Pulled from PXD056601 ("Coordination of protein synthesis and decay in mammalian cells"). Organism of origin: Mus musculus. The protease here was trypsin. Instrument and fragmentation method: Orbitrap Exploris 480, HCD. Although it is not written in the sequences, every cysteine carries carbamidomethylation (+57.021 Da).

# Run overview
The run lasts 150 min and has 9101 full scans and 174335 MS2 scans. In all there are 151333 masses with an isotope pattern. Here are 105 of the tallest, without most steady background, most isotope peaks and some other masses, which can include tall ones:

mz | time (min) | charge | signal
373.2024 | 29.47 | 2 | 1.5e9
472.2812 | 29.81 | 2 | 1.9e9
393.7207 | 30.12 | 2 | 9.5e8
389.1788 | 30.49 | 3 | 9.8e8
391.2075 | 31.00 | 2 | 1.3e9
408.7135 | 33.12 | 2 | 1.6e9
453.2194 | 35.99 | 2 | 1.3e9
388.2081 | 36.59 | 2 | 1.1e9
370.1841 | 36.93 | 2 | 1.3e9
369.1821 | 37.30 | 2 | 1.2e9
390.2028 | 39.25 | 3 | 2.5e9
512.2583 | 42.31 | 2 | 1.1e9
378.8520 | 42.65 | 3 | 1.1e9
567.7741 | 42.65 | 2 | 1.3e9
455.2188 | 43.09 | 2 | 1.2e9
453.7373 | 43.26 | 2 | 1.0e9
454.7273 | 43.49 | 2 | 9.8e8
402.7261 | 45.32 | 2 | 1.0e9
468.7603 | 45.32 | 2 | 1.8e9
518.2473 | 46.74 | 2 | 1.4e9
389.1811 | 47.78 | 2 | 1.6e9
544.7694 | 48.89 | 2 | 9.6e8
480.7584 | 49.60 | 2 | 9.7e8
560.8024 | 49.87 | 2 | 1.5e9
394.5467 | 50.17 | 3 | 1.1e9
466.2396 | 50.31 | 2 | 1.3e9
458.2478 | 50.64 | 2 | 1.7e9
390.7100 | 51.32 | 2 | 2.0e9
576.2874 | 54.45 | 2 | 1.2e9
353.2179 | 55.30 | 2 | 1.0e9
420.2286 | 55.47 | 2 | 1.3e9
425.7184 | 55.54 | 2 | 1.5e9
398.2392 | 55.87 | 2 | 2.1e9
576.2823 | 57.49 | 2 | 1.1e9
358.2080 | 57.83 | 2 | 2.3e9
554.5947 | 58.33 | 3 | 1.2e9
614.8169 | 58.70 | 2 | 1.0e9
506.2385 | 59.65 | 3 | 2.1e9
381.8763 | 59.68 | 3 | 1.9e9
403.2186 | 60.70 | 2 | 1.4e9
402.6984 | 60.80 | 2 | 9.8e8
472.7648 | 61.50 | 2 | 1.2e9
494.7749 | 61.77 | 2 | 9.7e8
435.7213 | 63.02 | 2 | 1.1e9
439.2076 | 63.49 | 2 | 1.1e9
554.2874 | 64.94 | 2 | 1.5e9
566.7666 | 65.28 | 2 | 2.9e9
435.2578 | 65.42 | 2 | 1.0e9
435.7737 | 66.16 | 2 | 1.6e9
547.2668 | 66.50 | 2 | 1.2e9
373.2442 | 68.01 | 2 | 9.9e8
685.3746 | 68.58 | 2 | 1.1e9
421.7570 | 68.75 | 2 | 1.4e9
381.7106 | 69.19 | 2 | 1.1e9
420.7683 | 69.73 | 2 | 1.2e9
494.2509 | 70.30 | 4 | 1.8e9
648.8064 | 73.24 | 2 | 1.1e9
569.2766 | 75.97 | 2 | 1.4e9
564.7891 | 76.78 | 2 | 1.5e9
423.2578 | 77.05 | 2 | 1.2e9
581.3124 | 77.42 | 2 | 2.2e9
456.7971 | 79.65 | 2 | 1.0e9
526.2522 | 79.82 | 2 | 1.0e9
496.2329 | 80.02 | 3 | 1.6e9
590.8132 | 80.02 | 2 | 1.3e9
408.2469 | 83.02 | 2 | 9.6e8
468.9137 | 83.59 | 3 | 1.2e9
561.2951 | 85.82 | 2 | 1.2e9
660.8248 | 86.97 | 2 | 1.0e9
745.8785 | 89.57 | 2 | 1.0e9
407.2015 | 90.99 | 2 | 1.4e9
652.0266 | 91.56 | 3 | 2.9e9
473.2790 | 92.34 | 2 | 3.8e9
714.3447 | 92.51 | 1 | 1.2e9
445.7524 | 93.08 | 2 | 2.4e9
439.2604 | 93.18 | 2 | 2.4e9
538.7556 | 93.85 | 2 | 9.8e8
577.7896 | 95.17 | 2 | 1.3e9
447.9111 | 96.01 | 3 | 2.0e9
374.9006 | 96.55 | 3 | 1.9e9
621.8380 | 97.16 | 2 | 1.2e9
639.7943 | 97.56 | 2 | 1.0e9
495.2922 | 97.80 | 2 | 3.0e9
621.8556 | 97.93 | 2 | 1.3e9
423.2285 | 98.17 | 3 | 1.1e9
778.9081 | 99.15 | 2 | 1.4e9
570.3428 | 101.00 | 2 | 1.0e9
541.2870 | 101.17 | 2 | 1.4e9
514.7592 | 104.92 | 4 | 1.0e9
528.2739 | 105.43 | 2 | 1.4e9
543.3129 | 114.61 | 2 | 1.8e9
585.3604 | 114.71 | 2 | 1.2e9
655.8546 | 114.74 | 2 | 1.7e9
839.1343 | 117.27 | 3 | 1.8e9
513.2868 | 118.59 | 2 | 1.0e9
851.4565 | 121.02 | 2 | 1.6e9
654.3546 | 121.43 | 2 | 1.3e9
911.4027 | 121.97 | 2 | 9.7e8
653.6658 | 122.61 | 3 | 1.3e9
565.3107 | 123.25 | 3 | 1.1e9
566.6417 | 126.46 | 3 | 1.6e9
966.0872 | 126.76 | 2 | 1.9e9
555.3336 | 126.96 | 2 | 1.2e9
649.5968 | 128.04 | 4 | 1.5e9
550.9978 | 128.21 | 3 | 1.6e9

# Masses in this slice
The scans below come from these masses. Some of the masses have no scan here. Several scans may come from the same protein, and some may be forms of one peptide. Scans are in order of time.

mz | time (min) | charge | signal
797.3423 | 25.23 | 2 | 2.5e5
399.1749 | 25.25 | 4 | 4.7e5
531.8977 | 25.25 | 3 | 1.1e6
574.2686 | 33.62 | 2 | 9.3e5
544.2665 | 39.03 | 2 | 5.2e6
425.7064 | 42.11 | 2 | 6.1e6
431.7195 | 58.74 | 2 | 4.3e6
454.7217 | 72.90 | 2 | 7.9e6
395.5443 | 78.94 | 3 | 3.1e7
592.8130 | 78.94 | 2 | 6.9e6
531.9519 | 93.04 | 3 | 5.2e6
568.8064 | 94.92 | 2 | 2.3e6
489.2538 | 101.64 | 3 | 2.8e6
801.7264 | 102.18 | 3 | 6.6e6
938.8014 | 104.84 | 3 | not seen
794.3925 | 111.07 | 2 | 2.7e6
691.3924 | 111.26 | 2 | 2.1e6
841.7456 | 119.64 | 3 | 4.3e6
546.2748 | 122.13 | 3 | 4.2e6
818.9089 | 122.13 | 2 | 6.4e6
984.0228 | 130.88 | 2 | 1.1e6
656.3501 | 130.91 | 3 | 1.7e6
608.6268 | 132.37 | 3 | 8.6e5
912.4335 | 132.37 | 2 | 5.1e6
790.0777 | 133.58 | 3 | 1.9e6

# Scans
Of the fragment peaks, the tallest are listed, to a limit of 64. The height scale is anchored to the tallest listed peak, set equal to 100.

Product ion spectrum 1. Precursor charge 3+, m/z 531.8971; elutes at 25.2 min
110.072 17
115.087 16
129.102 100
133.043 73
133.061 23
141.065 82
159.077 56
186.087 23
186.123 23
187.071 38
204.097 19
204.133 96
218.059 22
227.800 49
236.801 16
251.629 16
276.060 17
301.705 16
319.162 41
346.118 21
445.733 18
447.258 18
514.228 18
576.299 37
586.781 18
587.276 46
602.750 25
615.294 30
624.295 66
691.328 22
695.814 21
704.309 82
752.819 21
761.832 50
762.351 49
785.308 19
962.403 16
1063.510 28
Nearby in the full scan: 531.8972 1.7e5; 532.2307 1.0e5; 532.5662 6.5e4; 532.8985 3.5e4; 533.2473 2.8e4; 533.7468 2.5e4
Fragment matches: y1-H2O 129.102 | imm C(cam) 133.043 | a2 159.077 | int(GQ) 186.087 | y2-H2O 186.123 | b2 187.071 | y2 204.133 | int(CG) 218.059 | y3 319.162 | int(CGQ) 346.118 | y8^2+ 445.733 | y4 447.258 | y5 576.299 | y11-H2O^2+ 586.781 | y11-NH3^2+ 587.276 | y12-H2O^2+ 615.294 | y12^2+ 624.295 | y6 691.328 | y13^2+ 704.309 | y14-H2O^2+ 752.819 | y14^2+ 761.832 | y7 762.351
Best hit: ADCGQGDKADEKDGK
How sure: very strong

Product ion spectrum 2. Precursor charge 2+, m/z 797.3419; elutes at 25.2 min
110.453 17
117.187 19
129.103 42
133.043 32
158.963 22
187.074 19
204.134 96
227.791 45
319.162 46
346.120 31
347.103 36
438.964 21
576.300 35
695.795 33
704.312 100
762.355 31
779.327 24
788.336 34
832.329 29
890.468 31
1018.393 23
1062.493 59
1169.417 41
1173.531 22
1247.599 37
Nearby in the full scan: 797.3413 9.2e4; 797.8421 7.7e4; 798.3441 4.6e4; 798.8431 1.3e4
The same neutral mass as scan 1, in a different charge state and at about the same time. Recurring here: scan 1's b2, y2, y3, y5, y7 and y13^2+.
Fragment matches: y1-H2O 129.103 | imm C(cam) 133.043 | b2 187.074 | y2 204.134 | y3 319.162 | int(CGQ) 346.120 | b3 347.103 | y5 576.300 | y13-NH3^2+ 695.795 | y13^2+ 704.312 | y7 762.355 | prec-H2O^2+ 788.336 | b8 832.329 | y8 890.468 | b10 1018.393 | y10 1062.493 | y11-NH3 1173.531 | y12 1247.599
Best hit: ADCGQGDKADEKDGK
How sure: very strong

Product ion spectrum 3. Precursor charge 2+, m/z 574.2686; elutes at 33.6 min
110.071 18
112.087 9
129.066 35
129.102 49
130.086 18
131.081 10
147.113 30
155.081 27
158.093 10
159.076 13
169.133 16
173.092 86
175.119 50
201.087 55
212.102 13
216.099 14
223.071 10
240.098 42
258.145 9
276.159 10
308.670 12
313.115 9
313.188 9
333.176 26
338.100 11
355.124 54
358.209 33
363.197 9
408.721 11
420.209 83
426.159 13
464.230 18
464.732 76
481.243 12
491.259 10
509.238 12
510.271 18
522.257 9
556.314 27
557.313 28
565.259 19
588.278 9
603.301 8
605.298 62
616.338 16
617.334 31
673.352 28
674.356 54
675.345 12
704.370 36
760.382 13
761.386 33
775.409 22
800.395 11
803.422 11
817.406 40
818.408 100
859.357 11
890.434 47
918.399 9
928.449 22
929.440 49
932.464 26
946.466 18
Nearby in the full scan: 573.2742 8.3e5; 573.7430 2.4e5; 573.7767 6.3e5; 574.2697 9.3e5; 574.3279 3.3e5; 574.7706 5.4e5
Fragment matches: imm R-NH3 112.087 | y1-NH3 158.093 | y1 175.119 | b2-H2O 240.098 | b3-H2O 355.124 | y3 363.197 | b4-H2O 426.159 | y4 491.259 | y5-NH3 588.278 | y5 605.298 | y6 704.370 | y7 775.409 | y8 890.434
Best hit: EQDAVNQSTR
How sure: very strong
Probably co-isolated: AEQGSGPVSGEK (2+), giving y1 147.113 | b2 201.087 | y3 333.176 | y4 420.209 | y7 673.352 | y8 760.382 | y9 817.406

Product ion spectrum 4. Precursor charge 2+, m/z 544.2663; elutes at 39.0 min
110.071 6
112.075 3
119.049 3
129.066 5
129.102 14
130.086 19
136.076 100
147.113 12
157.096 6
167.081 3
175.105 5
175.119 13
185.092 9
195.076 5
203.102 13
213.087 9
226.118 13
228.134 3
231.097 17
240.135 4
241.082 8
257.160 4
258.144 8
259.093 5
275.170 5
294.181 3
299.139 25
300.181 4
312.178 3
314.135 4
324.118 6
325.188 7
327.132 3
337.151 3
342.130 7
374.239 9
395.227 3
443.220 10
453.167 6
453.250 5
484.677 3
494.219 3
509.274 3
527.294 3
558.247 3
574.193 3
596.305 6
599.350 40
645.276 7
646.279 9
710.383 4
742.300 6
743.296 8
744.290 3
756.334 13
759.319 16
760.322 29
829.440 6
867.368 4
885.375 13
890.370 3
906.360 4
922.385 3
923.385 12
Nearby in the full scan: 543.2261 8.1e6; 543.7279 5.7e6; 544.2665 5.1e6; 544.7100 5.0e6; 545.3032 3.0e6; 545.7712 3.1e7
Fragment matches: y1-H2O 129.102 | y1-NH3 130.086 | y1 147.113 | a2 231.097 | b2-H2O 241.082 | y2-H2O 257.160 | y2-NH3 258.144 | b2 259.093 | y2 275.170 | y5^2+ 300.181 | int(PQV) 325.188 | b3-H2O 342.130 | y3 374.239 | y5 599.350 | y6-H2O 710.383 | y7 829.440
Best hit: EETEPQVQK
How sure: very strong
Probably co-isolated: TTECSNTFK (2+), giving b2 203.102 | y2 294.181 | y3 395.227 | y4 509.274 | y5 596.305 | y6 756.334 | y7 885.375

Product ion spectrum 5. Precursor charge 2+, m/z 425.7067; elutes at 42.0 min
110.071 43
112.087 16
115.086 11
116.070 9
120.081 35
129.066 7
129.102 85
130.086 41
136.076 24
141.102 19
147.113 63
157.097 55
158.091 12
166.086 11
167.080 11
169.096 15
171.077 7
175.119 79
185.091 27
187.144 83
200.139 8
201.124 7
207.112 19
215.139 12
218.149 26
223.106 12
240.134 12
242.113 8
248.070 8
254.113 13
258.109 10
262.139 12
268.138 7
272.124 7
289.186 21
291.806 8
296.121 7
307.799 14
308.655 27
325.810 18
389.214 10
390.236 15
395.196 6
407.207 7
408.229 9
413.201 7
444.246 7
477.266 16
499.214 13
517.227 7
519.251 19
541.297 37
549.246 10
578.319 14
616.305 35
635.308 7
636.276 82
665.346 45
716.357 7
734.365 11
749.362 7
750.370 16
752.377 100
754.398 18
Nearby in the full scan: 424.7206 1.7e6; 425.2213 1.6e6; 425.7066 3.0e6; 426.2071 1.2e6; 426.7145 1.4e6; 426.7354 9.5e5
Fragment matches: imm R-NH3 112.087 | y1-NH3 158.091 | y1 175.119 | a2 187.144 | b2 215.139 | y3 389.214 | y4 549.246 | y5 636.276 | y6 749.362
Best hit: TLSCVDR
How sure: very strong

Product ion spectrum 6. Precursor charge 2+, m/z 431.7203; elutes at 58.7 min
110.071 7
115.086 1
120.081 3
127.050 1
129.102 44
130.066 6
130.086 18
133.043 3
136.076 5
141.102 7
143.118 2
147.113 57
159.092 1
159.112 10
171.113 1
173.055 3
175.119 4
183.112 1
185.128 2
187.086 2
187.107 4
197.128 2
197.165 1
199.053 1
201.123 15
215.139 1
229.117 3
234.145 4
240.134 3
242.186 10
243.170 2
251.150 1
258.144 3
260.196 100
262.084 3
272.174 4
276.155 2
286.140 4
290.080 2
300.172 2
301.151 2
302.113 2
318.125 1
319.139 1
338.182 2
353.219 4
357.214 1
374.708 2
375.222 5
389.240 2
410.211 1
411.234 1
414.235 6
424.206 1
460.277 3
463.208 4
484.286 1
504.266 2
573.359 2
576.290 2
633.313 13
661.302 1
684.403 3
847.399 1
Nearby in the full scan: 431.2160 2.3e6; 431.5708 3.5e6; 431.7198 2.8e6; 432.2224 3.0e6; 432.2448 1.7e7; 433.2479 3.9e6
Fragment matches: y1-H2O 129.102 | y1-NH3 130.086 | a1 133.043 | y1 147.113 | y2-H2O 258.144 | a2 262.084 | y2 276.155 | b2 290.080 | y3 389.240 | y4 460.277 | y5 573.359
Best hit: CEIALEK
How sure: very strong

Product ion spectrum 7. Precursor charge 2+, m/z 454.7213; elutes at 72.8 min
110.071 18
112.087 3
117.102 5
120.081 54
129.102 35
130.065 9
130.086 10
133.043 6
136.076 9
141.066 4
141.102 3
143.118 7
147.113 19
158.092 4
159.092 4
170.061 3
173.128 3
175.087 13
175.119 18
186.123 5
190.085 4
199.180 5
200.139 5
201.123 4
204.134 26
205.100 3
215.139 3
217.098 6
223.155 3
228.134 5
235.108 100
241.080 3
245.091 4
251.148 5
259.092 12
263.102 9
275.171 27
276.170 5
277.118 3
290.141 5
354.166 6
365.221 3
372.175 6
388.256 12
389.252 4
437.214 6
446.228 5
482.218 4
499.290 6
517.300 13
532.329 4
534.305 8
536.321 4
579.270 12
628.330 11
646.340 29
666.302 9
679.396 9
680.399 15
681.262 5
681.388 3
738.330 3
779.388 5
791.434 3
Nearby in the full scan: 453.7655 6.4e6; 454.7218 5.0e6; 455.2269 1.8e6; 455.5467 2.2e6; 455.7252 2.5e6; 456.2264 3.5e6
Fragment matches: imm F 120.081 | y1-H2O 129.102 | y1-NH3 130.086 | y1 147.113 | y2-H2O 186.123 | y2 204.134 | a2 235.108 | int(EE-H2O) 241.080 | b2-H2O 245.091 | int(EE) 259.092 | b2 263.102 | y3 275.171 | int(FE) 277.118 | int(EEL-H2O) 354.166 | int(EEL) 372.175 | y4 388.256 | y5-H2O 499.290 | y5 517.300 | y6-H2O 628.330 | y6 646.340
Best hit: DFEELAGK
How sure: very strong
Probably co-isolated: NM(+15.99)SVHLSPCFR (3+), giving y1 175.119 | y3 482.218 | y4 579.270 | y5 666.302 | y6 779.388

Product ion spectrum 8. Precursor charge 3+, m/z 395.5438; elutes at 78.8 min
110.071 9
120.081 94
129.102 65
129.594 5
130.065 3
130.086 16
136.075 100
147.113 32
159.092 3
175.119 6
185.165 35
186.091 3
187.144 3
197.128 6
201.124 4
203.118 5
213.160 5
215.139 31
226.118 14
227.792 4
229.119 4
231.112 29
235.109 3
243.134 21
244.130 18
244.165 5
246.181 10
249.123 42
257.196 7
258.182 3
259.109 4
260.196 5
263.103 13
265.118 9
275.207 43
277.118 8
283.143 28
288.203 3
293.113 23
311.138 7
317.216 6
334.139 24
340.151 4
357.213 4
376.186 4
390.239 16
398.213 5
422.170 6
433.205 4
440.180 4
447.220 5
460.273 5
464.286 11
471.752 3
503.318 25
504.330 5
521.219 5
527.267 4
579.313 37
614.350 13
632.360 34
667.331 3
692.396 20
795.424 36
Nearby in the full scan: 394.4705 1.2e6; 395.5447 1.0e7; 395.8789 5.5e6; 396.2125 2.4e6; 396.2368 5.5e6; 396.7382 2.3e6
Fragment matches: imm F 120.081 | y1-H2O 129.102 | y2-NH3^2+ 129.594 | y1-NH3 130.086 | imm Y 136.075 | y1 147.113 | int(LD-CO) 201.124 | a2 215.139 | int(LD) 229.119 | b2 243.134 | int(DK) 244.130 | int(EF-CO) 249.123 | y2-H2O 257.196 | y2-NH3 258.182 | int(EF-H2O) 259.109 | int(YE-CO) 265.118 | y2 275.207 | int(EF) 277.118 | int(FY-CO) 283.143 | int(YE) 293.113 | int(FY) 311.138 | int(LDK) 357.213 | y6^2+ 398.213 | int(EFY-H2O) 422.170 | int(EFY) 440.180 | y7^2+ 471.752 | y4 503.318 | y8-H2O^2+ 527.267 | y5-H2O 614.350 | y5 632.360 | y6 795.424
Best hit: IEFYELDKK
How sure: very strong
Probably co-isolated: VIDFAVK (2+), giving b2 213.160 | y2 246.181 | y3 317.216 | y4 464.286 | y5 579.313 | y6 692.396

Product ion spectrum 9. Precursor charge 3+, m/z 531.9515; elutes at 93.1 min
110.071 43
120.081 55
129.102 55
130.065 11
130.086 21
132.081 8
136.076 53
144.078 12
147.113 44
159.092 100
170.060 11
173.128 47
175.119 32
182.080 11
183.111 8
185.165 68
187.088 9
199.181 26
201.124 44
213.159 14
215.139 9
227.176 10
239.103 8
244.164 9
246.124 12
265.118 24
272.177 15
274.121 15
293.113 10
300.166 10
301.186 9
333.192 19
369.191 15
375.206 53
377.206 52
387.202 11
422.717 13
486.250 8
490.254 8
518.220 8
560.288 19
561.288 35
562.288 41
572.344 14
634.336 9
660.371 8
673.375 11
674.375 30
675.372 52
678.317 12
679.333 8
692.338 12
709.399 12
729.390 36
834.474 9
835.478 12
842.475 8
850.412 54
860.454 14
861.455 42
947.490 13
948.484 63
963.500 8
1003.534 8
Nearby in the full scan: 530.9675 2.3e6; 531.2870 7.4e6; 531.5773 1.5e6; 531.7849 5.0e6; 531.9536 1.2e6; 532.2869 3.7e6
Fragment matches: imm H 110.071 | imm F 120.081 | y1-H2O 129.102 | y1-NH3 130.086 | y1 147.113 | y2 244.164 | y3 301.186 | b3-H2O 387.202 | y6 572.344 | y7 709.399 | y9 1003.534
Best hit: KFESVFFHSLAGPK
How sure: strong

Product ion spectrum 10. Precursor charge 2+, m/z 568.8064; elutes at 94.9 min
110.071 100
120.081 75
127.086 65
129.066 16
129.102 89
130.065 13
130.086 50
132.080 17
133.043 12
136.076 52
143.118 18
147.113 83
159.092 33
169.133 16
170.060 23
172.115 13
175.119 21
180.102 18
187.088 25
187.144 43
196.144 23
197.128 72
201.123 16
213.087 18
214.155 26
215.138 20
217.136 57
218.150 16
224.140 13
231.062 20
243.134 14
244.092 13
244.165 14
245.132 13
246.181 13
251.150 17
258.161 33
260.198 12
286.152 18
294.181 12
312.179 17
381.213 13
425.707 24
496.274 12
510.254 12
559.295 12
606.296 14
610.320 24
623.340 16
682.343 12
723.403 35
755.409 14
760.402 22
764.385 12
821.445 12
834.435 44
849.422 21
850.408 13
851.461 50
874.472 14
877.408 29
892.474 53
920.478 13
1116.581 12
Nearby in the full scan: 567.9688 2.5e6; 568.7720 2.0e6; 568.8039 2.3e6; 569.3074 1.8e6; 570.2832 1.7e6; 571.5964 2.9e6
Fragment matches: imm F 120.081 | y1-H2O 129.102 | y1-NH3 130.086 | y1 147.113 | imm W 159.092 | a2 258.161 | b2 286.152 | y2 294.181 | y4 496.274 | y5 610.320 | y6 723.403 | y7-NH3 834.435 | y7 851.461
Best hit: VWQINTTFK
How sure: very strong
Probably co-isolated: QLETIDQLHLEYAK (3+), giving y2 218.150 | y3 381.213 | y4 510.254 | y5 623.340 | y6 760.402

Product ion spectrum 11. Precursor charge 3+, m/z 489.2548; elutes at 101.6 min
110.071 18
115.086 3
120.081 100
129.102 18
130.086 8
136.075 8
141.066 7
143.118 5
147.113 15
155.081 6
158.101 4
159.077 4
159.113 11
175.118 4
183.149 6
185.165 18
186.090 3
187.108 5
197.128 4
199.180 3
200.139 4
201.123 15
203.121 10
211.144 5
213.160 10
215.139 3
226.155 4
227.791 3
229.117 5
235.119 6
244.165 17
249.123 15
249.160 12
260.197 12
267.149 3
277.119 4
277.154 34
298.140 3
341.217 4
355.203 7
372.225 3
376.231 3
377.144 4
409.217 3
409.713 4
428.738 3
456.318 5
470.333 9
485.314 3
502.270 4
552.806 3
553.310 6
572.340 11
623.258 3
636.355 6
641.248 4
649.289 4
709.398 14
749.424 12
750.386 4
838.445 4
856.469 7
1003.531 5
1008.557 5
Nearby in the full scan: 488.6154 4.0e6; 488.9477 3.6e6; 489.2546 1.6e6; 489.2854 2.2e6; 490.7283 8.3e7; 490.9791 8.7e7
Against scan 9, this peptide measures about 128.09 Da lighter. The peaks in common include that scan's y1, y2, y6, y7 and y9.
Fragment matches: imm H 110.071 | imm F 120.081 | y1-H2O 129.102 | y1-NH3 130.086 | y1 147.113 | int(GP) 155.081 | int(SV-CO) 159.113 | int(SV) 187.108 | int(SL) 201.123 | y2-H2O 226.155 | y2 244.165 | a2 249.123 | b2 277.119 | y7^2+ 355.203 | y4 372.225 | int(HSLA) 409.217 | y8^2+ 428.738 | y9^2+ 502.270 | y6 572.340 | y7 709.398 | y8 856.469 | y9 1003.531
Best hit: FESVFFHSLAGPK
How sure: very strong

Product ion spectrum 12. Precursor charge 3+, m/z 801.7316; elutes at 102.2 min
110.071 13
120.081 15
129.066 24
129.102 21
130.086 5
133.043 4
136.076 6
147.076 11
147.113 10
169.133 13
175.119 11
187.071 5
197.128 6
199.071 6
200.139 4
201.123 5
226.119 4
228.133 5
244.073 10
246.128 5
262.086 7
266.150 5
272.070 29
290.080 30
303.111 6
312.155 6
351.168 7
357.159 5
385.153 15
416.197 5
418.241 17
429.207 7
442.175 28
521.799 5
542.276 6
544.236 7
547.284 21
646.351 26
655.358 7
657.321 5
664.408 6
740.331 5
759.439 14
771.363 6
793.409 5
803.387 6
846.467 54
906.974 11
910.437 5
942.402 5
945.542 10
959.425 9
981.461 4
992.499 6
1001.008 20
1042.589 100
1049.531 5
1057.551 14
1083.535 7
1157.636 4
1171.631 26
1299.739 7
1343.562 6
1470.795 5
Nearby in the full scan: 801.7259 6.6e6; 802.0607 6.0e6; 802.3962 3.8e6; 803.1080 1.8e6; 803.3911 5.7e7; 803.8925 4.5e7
Fragment matches: imm C(cam) 133.043 | int(PV-CO) 169.133 | y1 175.119 | int(PV) 197.128 | int(NL-CO) 200.139 | int(SL) 201.123 | int(NL) 228.133 | a2 262.086 | b2-H2O 272.070 | b2 290.080 | int(GMN) 303.111 | b3-H2O 385.153 | int(LGMN) 416.197 | y4 418.241 | int(GNKE) 429.207 | b4-H2O 442.175 | y10^2+ 521.799 | y5 547.284 | y6 646.351 | y7 759.439 | y15^2+ 793.409 | y8 846.467 | y17^2+ 906.974 | y9 945.542 | y19-NH3^2+ 992.499 | y19^2+ 1001.008 | y10 1042.589 | y20^2+ 1057.551 | y11 1171.631 | y12 1299.739 | b12-H2O 1343.562 | y14 1470.795
Best hit: ECLGMNLDGNKEPVSLVESGVR
How sure: strong

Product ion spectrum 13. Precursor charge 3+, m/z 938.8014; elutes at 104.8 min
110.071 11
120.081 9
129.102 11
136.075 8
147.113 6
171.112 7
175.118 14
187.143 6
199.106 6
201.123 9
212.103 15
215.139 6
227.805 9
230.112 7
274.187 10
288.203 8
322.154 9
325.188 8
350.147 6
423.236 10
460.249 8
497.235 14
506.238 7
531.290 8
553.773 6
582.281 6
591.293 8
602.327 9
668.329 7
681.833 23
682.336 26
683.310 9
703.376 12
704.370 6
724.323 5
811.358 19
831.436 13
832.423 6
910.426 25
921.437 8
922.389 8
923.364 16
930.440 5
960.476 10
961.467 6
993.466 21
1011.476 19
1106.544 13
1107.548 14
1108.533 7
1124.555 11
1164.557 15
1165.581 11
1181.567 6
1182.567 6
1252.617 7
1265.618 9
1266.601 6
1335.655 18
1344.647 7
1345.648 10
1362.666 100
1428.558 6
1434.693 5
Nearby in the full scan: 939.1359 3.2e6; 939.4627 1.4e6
Fragment matches: imm H 110.071 | imm F 120.081 | int(IG) 171.112 | y1 175.118 | int(TI-CO) 187.143 | int(PT) 199.106 | int(VT) 201.123 | int(QT-H2O) 212.103 | int(TI) 215.139 | int(QT) 230.112 | y2 274.187 | y4 460.249 | b9-H2O^2+ 497.235 | b9^2+ 506.238 | y5 531.290 | b10-H2O^2+ 553.773 | b11-H2O^2+ 582.281 | b11^2+ 591.293 | y6 602.327 | b13-H2O^2+ 668.329 | y13^2+ 681.833 | y13^2+ 13C 682.336 | b6 683.310 | y7 703.376 | b7 811.358 | y8 831.436 | b8 910.426 | y9 960.476 | b9-H2O 993.466 | b9 1011.476 | b10-H2O 1106.544 | y10 1107.548 | b10 1124.555 | y11 1164.557 | b11 1181.567 | b11 13C 1182.567 | b12 1252.617 | y12 1265.618 | b13-H2O 1335.655 | y13-H2O 1344.647 | y13-NH3 1345.648 | y13 1362.666
Best hit: SESEHLQVTIGATVPTGFEQTAAGEVR
How sure: very strong

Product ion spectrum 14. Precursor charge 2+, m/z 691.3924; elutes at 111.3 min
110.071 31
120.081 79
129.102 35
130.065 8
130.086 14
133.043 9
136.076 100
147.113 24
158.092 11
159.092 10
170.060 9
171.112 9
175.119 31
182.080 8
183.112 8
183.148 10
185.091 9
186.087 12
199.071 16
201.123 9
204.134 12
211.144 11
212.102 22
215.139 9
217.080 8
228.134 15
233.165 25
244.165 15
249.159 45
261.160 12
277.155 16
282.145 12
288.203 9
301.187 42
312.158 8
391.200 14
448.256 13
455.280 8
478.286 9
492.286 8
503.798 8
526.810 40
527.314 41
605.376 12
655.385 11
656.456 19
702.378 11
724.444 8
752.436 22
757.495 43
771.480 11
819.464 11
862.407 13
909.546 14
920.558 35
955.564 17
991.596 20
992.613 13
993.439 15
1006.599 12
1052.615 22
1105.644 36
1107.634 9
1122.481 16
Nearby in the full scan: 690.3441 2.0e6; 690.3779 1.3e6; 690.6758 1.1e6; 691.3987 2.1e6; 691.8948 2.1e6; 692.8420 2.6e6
Fragment matches: imm Y 136.076 | y1-NH3 158.092 | y1 175.119 | a2 249.159 | b2 277.155 | y2 288.203 | b3 391.200 | y7 757.495 | y8 920.558 | y9 991.596 | y10 1105.644
Best hit: YLNAYTGVVLLR
How sure: strong
Probably co-isolated: ESLPPSPLLFPGK (2+), giving y1 147.113 | y2 204.134 | y3 301.187 | y4 448.256 | y7 771.480 | y9 955.564 | y10 1052.615

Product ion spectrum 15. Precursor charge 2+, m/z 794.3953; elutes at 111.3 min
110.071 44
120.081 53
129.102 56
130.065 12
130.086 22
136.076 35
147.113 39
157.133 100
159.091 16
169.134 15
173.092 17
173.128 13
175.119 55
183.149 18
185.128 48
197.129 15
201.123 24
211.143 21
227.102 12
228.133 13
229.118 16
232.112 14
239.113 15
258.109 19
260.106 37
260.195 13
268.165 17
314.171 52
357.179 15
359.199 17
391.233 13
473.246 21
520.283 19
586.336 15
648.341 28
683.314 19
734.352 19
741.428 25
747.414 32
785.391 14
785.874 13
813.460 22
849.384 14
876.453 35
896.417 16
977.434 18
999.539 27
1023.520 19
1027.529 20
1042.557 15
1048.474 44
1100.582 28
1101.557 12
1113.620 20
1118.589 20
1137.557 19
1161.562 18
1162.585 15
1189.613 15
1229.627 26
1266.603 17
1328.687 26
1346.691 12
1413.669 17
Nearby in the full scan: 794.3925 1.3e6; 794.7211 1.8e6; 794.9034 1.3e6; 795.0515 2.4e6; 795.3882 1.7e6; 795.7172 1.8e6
Fragment matches: imm W 159.091 | y1 175.119 | a2 232.112 | b2 260.106 | y3 359.199 | y4 473.246 | y5 586.336 | prec-H2O^2+ 785.391 | prec-NH3^2+ 785.874 | y7 813.460 | y8 999.539 | y9 1100.582 | y10 1229.627 | y11 1328.687 | b12 1413.669
Best hit: VCVETWNLLNPSR
How sure: strong
Probably co-isolated: AIEASSTVGQTAENFEVQEMLK (3+), giving y1 147.113 | b2 185.128 | y2 260.195 | b3 314.171 | y4 520.283 | y5 648.341 | y7 876.453 | y8 1023.520 | y9 1137.557 | y10 1266.603

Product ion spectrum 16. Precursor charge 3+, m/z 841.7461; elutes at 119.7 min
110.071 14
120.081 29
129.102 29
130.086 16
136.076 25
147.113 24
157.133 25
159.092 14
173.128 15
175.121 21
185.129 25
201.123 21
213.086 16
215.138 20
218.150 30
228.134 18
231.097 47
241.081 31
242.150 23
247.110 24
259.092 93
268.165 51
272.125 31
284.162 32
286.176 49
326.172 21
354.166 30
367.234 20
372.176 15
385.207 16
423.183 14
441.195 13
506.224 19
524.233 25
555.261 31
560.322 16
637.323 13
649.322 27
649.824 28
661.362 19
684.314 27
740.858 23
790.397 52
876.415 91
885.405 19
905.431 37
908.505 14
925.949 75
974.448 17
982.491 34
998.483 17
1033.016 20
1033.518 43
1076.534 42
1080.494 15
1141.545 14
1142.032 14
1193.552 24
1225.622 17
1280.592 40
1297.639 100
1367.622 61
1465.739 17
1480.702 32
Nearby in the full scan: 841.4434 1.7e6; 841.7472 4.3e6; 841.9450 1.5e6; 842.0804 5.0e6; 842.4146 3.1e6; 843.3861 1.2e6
Fragment matches: int(IS-CO) 173.128 | y1 175.121 | int(IS) 201.123 | int(TL) 215.138 | a2 231.097 | b2-H2O 241.081 | b2 259.092 | int(VGD) 272.125 | b3-H2O 354.166 | b3 372.176 | int(LVGD) 385.207 | b4-H2O 441.195 | y6 661.362 | y12^2+ 684.314 | y13^2+ 740.858 | y7 790.397 | y16^2+ 876.415 | y8 905.431 | y17^2+ 925.949 | y18^2+ 982.491 | y19^2+ 1033.016 | y9 1033.518 | y20^2+ 1076.534 | y10 1193.552 | b12-H2O 1225.622 | y11 1280.592 | y12 1367.622 | y13 1480.702
Best hit: EEISTLVGDVLSSCKDETGQSLR
How sure: very strong

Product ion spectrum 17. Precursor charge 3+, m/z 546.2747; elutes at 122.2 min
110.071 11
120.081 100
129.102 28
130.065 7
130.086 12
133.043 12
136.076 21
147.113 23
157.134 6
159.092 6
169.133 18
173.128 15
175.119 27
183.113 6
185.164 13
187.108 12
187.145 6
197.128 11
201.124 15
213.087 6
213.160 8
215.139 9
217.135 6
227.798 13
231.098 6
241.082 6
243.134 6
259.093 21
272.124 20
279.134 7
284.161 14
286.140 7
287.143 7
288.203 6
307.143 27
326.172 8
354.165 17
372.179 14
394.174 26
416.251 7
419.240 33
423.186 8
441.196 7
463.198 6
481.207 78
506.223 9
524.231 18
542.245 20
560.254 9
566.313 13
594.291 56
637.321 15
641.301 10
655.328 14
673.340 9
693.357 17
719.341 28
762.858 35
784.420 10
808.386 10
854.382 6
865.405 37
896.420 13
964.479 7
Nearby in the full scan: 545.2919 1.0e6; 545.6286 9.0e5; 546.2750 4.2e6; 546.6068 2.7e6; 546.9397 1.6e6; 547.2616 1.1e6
Relative to scan 16, this peptide measures about 886.41 Da lighter. The peaks in common include that scan's b2 and b3. Shifted by that mass: scan 16's y10 to 307.143 (y2 here), y11 to 394.174 (y3 here), y12 to 481.207 (y4 here), y13 to 594.291 (y5 here).
Fragment matches: y1-H2O 129.102 | y1-NH3 130.086 | imm C(cam) 133.043 | y1 147.113 | a2 231.098 | b2-H2O 241.082 | b2 259.093 | int(VGD) 272.124 | y2 307.143 | b3-H2O 354.165 | b3 372.179 | y3 394.174 | b4-H2O 441.196 | y4-H2O 463.198 | y4 481.207 | b5-H2O 542.245 | b5 560.254 | y5 594.291 | b6-H2O 655.328 | b6 673.340 | y6 693.357 | y7 808.386 | y8 865.405 | y9 964.479
Best hit: EEISTLVGDVLSSCK
How sure: very strong

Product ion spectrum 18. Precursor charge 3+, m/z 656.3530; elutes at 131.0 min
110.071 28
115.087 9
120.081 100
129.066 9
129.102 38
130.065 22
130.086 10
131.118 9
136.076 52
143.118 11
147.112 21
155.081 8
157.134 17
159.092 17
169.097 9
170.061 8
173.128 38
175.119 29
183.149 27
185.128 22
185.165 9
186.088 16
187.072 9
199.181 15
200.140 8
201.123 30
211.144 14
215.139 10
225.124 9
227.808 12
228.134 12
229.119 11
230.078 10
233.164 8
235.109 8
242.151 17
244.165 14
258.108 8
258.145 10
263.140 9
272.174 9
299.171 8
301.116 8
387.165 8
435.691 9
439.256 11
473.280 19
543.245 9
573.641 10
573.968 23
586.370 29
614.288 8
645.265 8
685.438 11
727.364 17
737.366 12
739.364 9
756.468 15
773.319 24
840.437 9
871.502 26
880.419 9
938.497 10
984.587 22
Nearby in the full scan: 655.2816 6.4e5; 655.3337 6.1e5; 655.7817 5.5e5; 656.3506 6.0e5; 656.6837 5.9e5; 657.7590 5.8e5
Fragment matches: y1 175.119 | y4 473.280 | y5 586.370 | b5 645.265 | y6 685.438 | y7 756.468 | b6 773.319 | y8 871.502 | y9 984.587
Best hit: QQDLCQPLLDAVLANIR
How sure: very strong

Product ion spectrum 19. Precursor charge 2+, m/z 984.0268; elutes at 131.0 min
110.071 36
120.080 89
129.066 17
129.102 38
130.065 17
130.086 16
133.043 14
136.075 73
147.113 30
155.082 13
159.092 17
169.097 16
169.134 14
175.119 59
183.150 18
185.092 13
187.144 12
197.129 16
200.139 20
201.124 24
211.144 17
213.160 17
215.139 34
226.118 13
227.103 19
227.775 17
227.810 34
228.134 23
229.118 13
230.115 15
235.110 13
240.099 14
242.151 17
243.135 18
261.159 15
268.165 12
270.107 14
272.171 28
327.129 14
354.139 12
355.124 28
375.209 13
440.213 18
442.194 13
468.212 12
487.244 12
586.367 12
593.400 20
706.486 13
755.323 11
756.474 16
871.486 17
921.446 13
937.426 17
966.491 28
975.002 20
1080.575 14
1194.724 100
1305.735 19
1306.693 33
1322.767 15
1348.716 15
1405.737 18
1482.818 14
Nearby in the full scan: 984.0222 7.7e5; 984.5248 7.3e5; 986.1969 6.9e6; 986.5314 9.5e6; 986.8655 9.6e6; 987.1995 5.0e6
The same neutral mass as scan 18, at another charge and at about the same time. Shared peaks include that scan's y1, y5, y7 and y8.
Fragment matches: imm C(cam) 133.043 | y1 175.119 | b2-NH3 240.099 | b3-H2O 354.139 | b3-NH3 355.124 | b4-NH3 468.212 | y5 586.367 | b6-H2O 755.323 | y7 756.474 | y8 871.486 | prec-H2O^2+ 975.002 | y11 1194.724 | y12-NH3 1305.735 | y12 1322.767 | y13 1482.818
Best hit: QQDLCQPLLDAVLANIR
How sure: strong

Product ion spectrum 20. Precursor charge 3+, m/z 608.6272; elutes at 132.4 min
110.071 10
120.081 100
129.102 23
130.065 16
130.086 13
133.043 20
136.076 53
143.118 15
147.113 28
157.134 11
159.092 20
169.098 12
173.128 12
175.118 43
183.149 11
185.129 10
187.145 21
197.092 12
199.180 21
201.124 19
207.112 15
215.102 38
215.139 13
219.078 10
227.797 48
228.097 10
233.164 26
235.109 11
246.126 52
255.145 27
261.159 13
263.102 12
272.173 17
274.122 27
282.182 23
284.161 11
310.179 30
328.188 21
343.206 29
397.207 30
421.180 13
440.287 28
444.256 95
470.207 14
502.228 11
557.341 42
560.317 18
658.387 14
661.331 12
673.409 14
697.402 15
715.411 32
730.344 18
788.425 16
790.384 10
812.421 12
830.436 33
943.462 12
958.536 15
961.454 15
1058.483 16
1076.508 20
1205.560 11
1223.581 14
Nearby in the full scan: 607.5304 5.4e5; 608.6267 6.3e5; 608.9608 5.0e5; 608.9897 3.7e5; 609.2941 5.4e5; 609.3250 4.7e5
Fragment matches: imm F 120.081 | imm C(cam) 133.043 | int(AP) 169.098 | y1 175.118 | int(TL-CO) 187.145 | b2-H2O 197.092 | b2 215.102 | int(TL) 215.139 | int(LF-CO) 233.164 | int(FD-CO) 235.109 | int(LC-CO) 246.126 | y2-NH3 255.145 | int(LF) 261.159 | int(FD) 263.102 | y2 272.173 | int(LC) 274.122 | b3-H2O 310.179 | b3 328.188 | y3 343.206 | y4 444.256 | b4-H2O 470.207 | y5 557.341 | y6 658.387 | y7-H2O 697.402 | y7 715.411 | y8-H2O 812.421 | y8 830.436 | y9-H2O 943.462 | y10-H2O 1058.483 | y10 1076.508 | y11-H2O 1205.560 | y11 1223.581
Best hit: (+42.01)-ATLCLFDMDGTLTAPR
How sure: very strong

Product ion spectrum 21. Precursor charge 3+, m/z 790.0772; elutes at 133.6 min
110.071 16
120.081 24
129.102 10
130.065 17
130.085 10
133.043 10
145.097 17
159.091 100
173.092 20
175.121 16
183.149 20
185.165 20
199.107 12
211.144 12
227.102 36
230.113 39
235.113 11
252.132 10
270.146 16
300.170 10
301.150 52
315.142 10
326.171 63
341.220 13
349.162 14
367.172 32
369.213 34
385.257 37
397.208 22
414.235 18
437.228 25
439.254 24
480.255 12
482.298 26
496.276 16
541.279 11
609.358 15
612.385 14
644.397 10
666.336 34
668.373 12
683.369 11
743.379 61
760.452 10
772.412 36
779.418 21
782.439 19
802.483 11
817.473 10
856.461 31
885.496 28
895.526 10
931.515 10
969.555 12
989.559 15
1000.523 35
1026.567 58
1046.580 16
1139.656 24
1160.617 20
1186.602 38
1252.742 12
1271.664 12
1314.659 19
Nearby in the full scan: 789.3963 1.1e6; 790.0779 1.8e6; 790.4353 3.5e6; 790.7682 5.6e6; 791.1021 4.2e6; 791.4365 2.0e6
Fragment matches: imm C(cam) 133.043 | imm W 159.091 | y1 175.121 | int(PID) 326.171 | y3 385.257 | int(PIDA) 397.208 | int(LPID) 439.254 | int(PIDAV) 496.276 | b5-H2O 541.279 | y5 612.385 | y6 772.412 | y7 885.496 | y8 1000.523 | y9 1186.602 | y10 1314.659
Best hit: TTWGLPIDAVQWDICNLPLR
How sure: strong

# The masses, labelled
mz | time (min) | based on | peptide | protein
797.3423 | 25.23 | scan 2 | ADCGQGDKADEKDGK | Thumpd3
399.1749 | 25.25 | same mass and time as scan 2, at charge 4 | ADCGQGDKADEKDGK | Thumpd3
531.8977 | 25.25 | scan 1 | ADCGQGDKADEKDGK | Thumpd3
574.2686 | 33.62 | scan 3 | EQDAVNQSTR | Eef2k
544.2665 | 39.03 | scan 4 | EETEPQVQK | Thumpd3
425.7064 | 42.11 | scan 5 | TLSCVDR | Gapvd1
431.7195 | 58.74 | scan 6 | CEIALEK | Med15
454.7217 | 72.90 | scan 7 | DFEELAGK | Thumpd3
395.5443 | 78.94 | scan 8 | IEFYELDKK | Pmm2
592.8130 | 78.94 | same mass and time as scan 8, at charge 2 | IEFYELDKK | Pmm2
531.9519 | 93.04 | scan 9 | KFESVFFHSLAGPK | Srfbp1
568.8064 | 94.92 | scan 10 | VWQINTTFK | Thumpd3
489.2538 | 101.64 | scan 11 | FESVFFHSLAGPK | Srfbp1
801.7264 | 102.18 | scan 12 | ECLGMNLDGNKEPVSLVESGVR | Thumpd3
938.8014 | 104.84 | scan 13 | SESEHLQVTIGATVPTGFEQTAAGEVR | Thumpd3
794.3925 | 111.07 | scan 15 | VCVETWNLLNPSR | Eef2k
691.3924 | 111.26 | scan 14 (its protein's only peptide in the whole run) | YLNAYTGVVLLR | Pop5 (rests on one peptide)
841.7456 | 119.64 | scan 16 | EEISTLVGDVLSSCKDETGQSLR | Thumpd3
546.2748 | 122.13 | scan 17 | EEISTLVGDVLSSCK | Thumpd3
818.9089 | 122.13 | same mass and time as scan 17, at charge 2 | EEISTLVGDVLSSCK | Thumpd3
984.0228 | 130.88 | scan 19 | QQDLCQPLLDAVLANIR | Med15
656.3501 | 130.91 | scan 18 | QQDLCQPLLDAVLANIR | Med15
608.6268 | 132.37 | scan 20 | (+42.01)-ATLCLFDMDGTLTAPR | Pmm2
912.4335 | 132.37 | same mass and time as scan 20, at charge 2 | (+42.01)-ATLCLFDMDGTLTAPR | Pmm2
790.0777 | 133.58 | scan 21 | TTWGLPIDAVQWDICNLPLR | Thumpd3

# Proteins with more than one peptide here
- Scans 1, 2, 4, 7, 10, 12, 13, 16, 17 and 21: 9 peptides of tRNA (guanine(6)-N(2))-methyltransferase THUMP3 (Thumpd3, P97770). These scans cover residues 11-59, 118-125, 134-142, 160-174, 197-228 and 379-398 of its 505 residues.
- Scans 3 and 15: 2 peptides of Eukaryotic elongation factor 2 kinase (Eef2k, O08796). These scans cover residues 331-340 and 480-492 of its 724 residues.
- Scans 6, 18 and 19: 2 peptides of Mediator of RNA polymerase II transcription subunit 15 (Med15, Q924H2). These scans cover residues 589-595 and 615-631 of its 789 residues.
- Scans 8 and 20: 2 peptides of Phosphomannomutase 2 (Pmm2, Q9Z2M7). These scans cover residues 2-17 and 138-146 of its 242 residues.
- Scans 9 and 11: 2 peptides of Serum response factor-binding protein 1 (Srfbp1, Q9CZ91). These scans cover residues 351-364 of its 441 residues.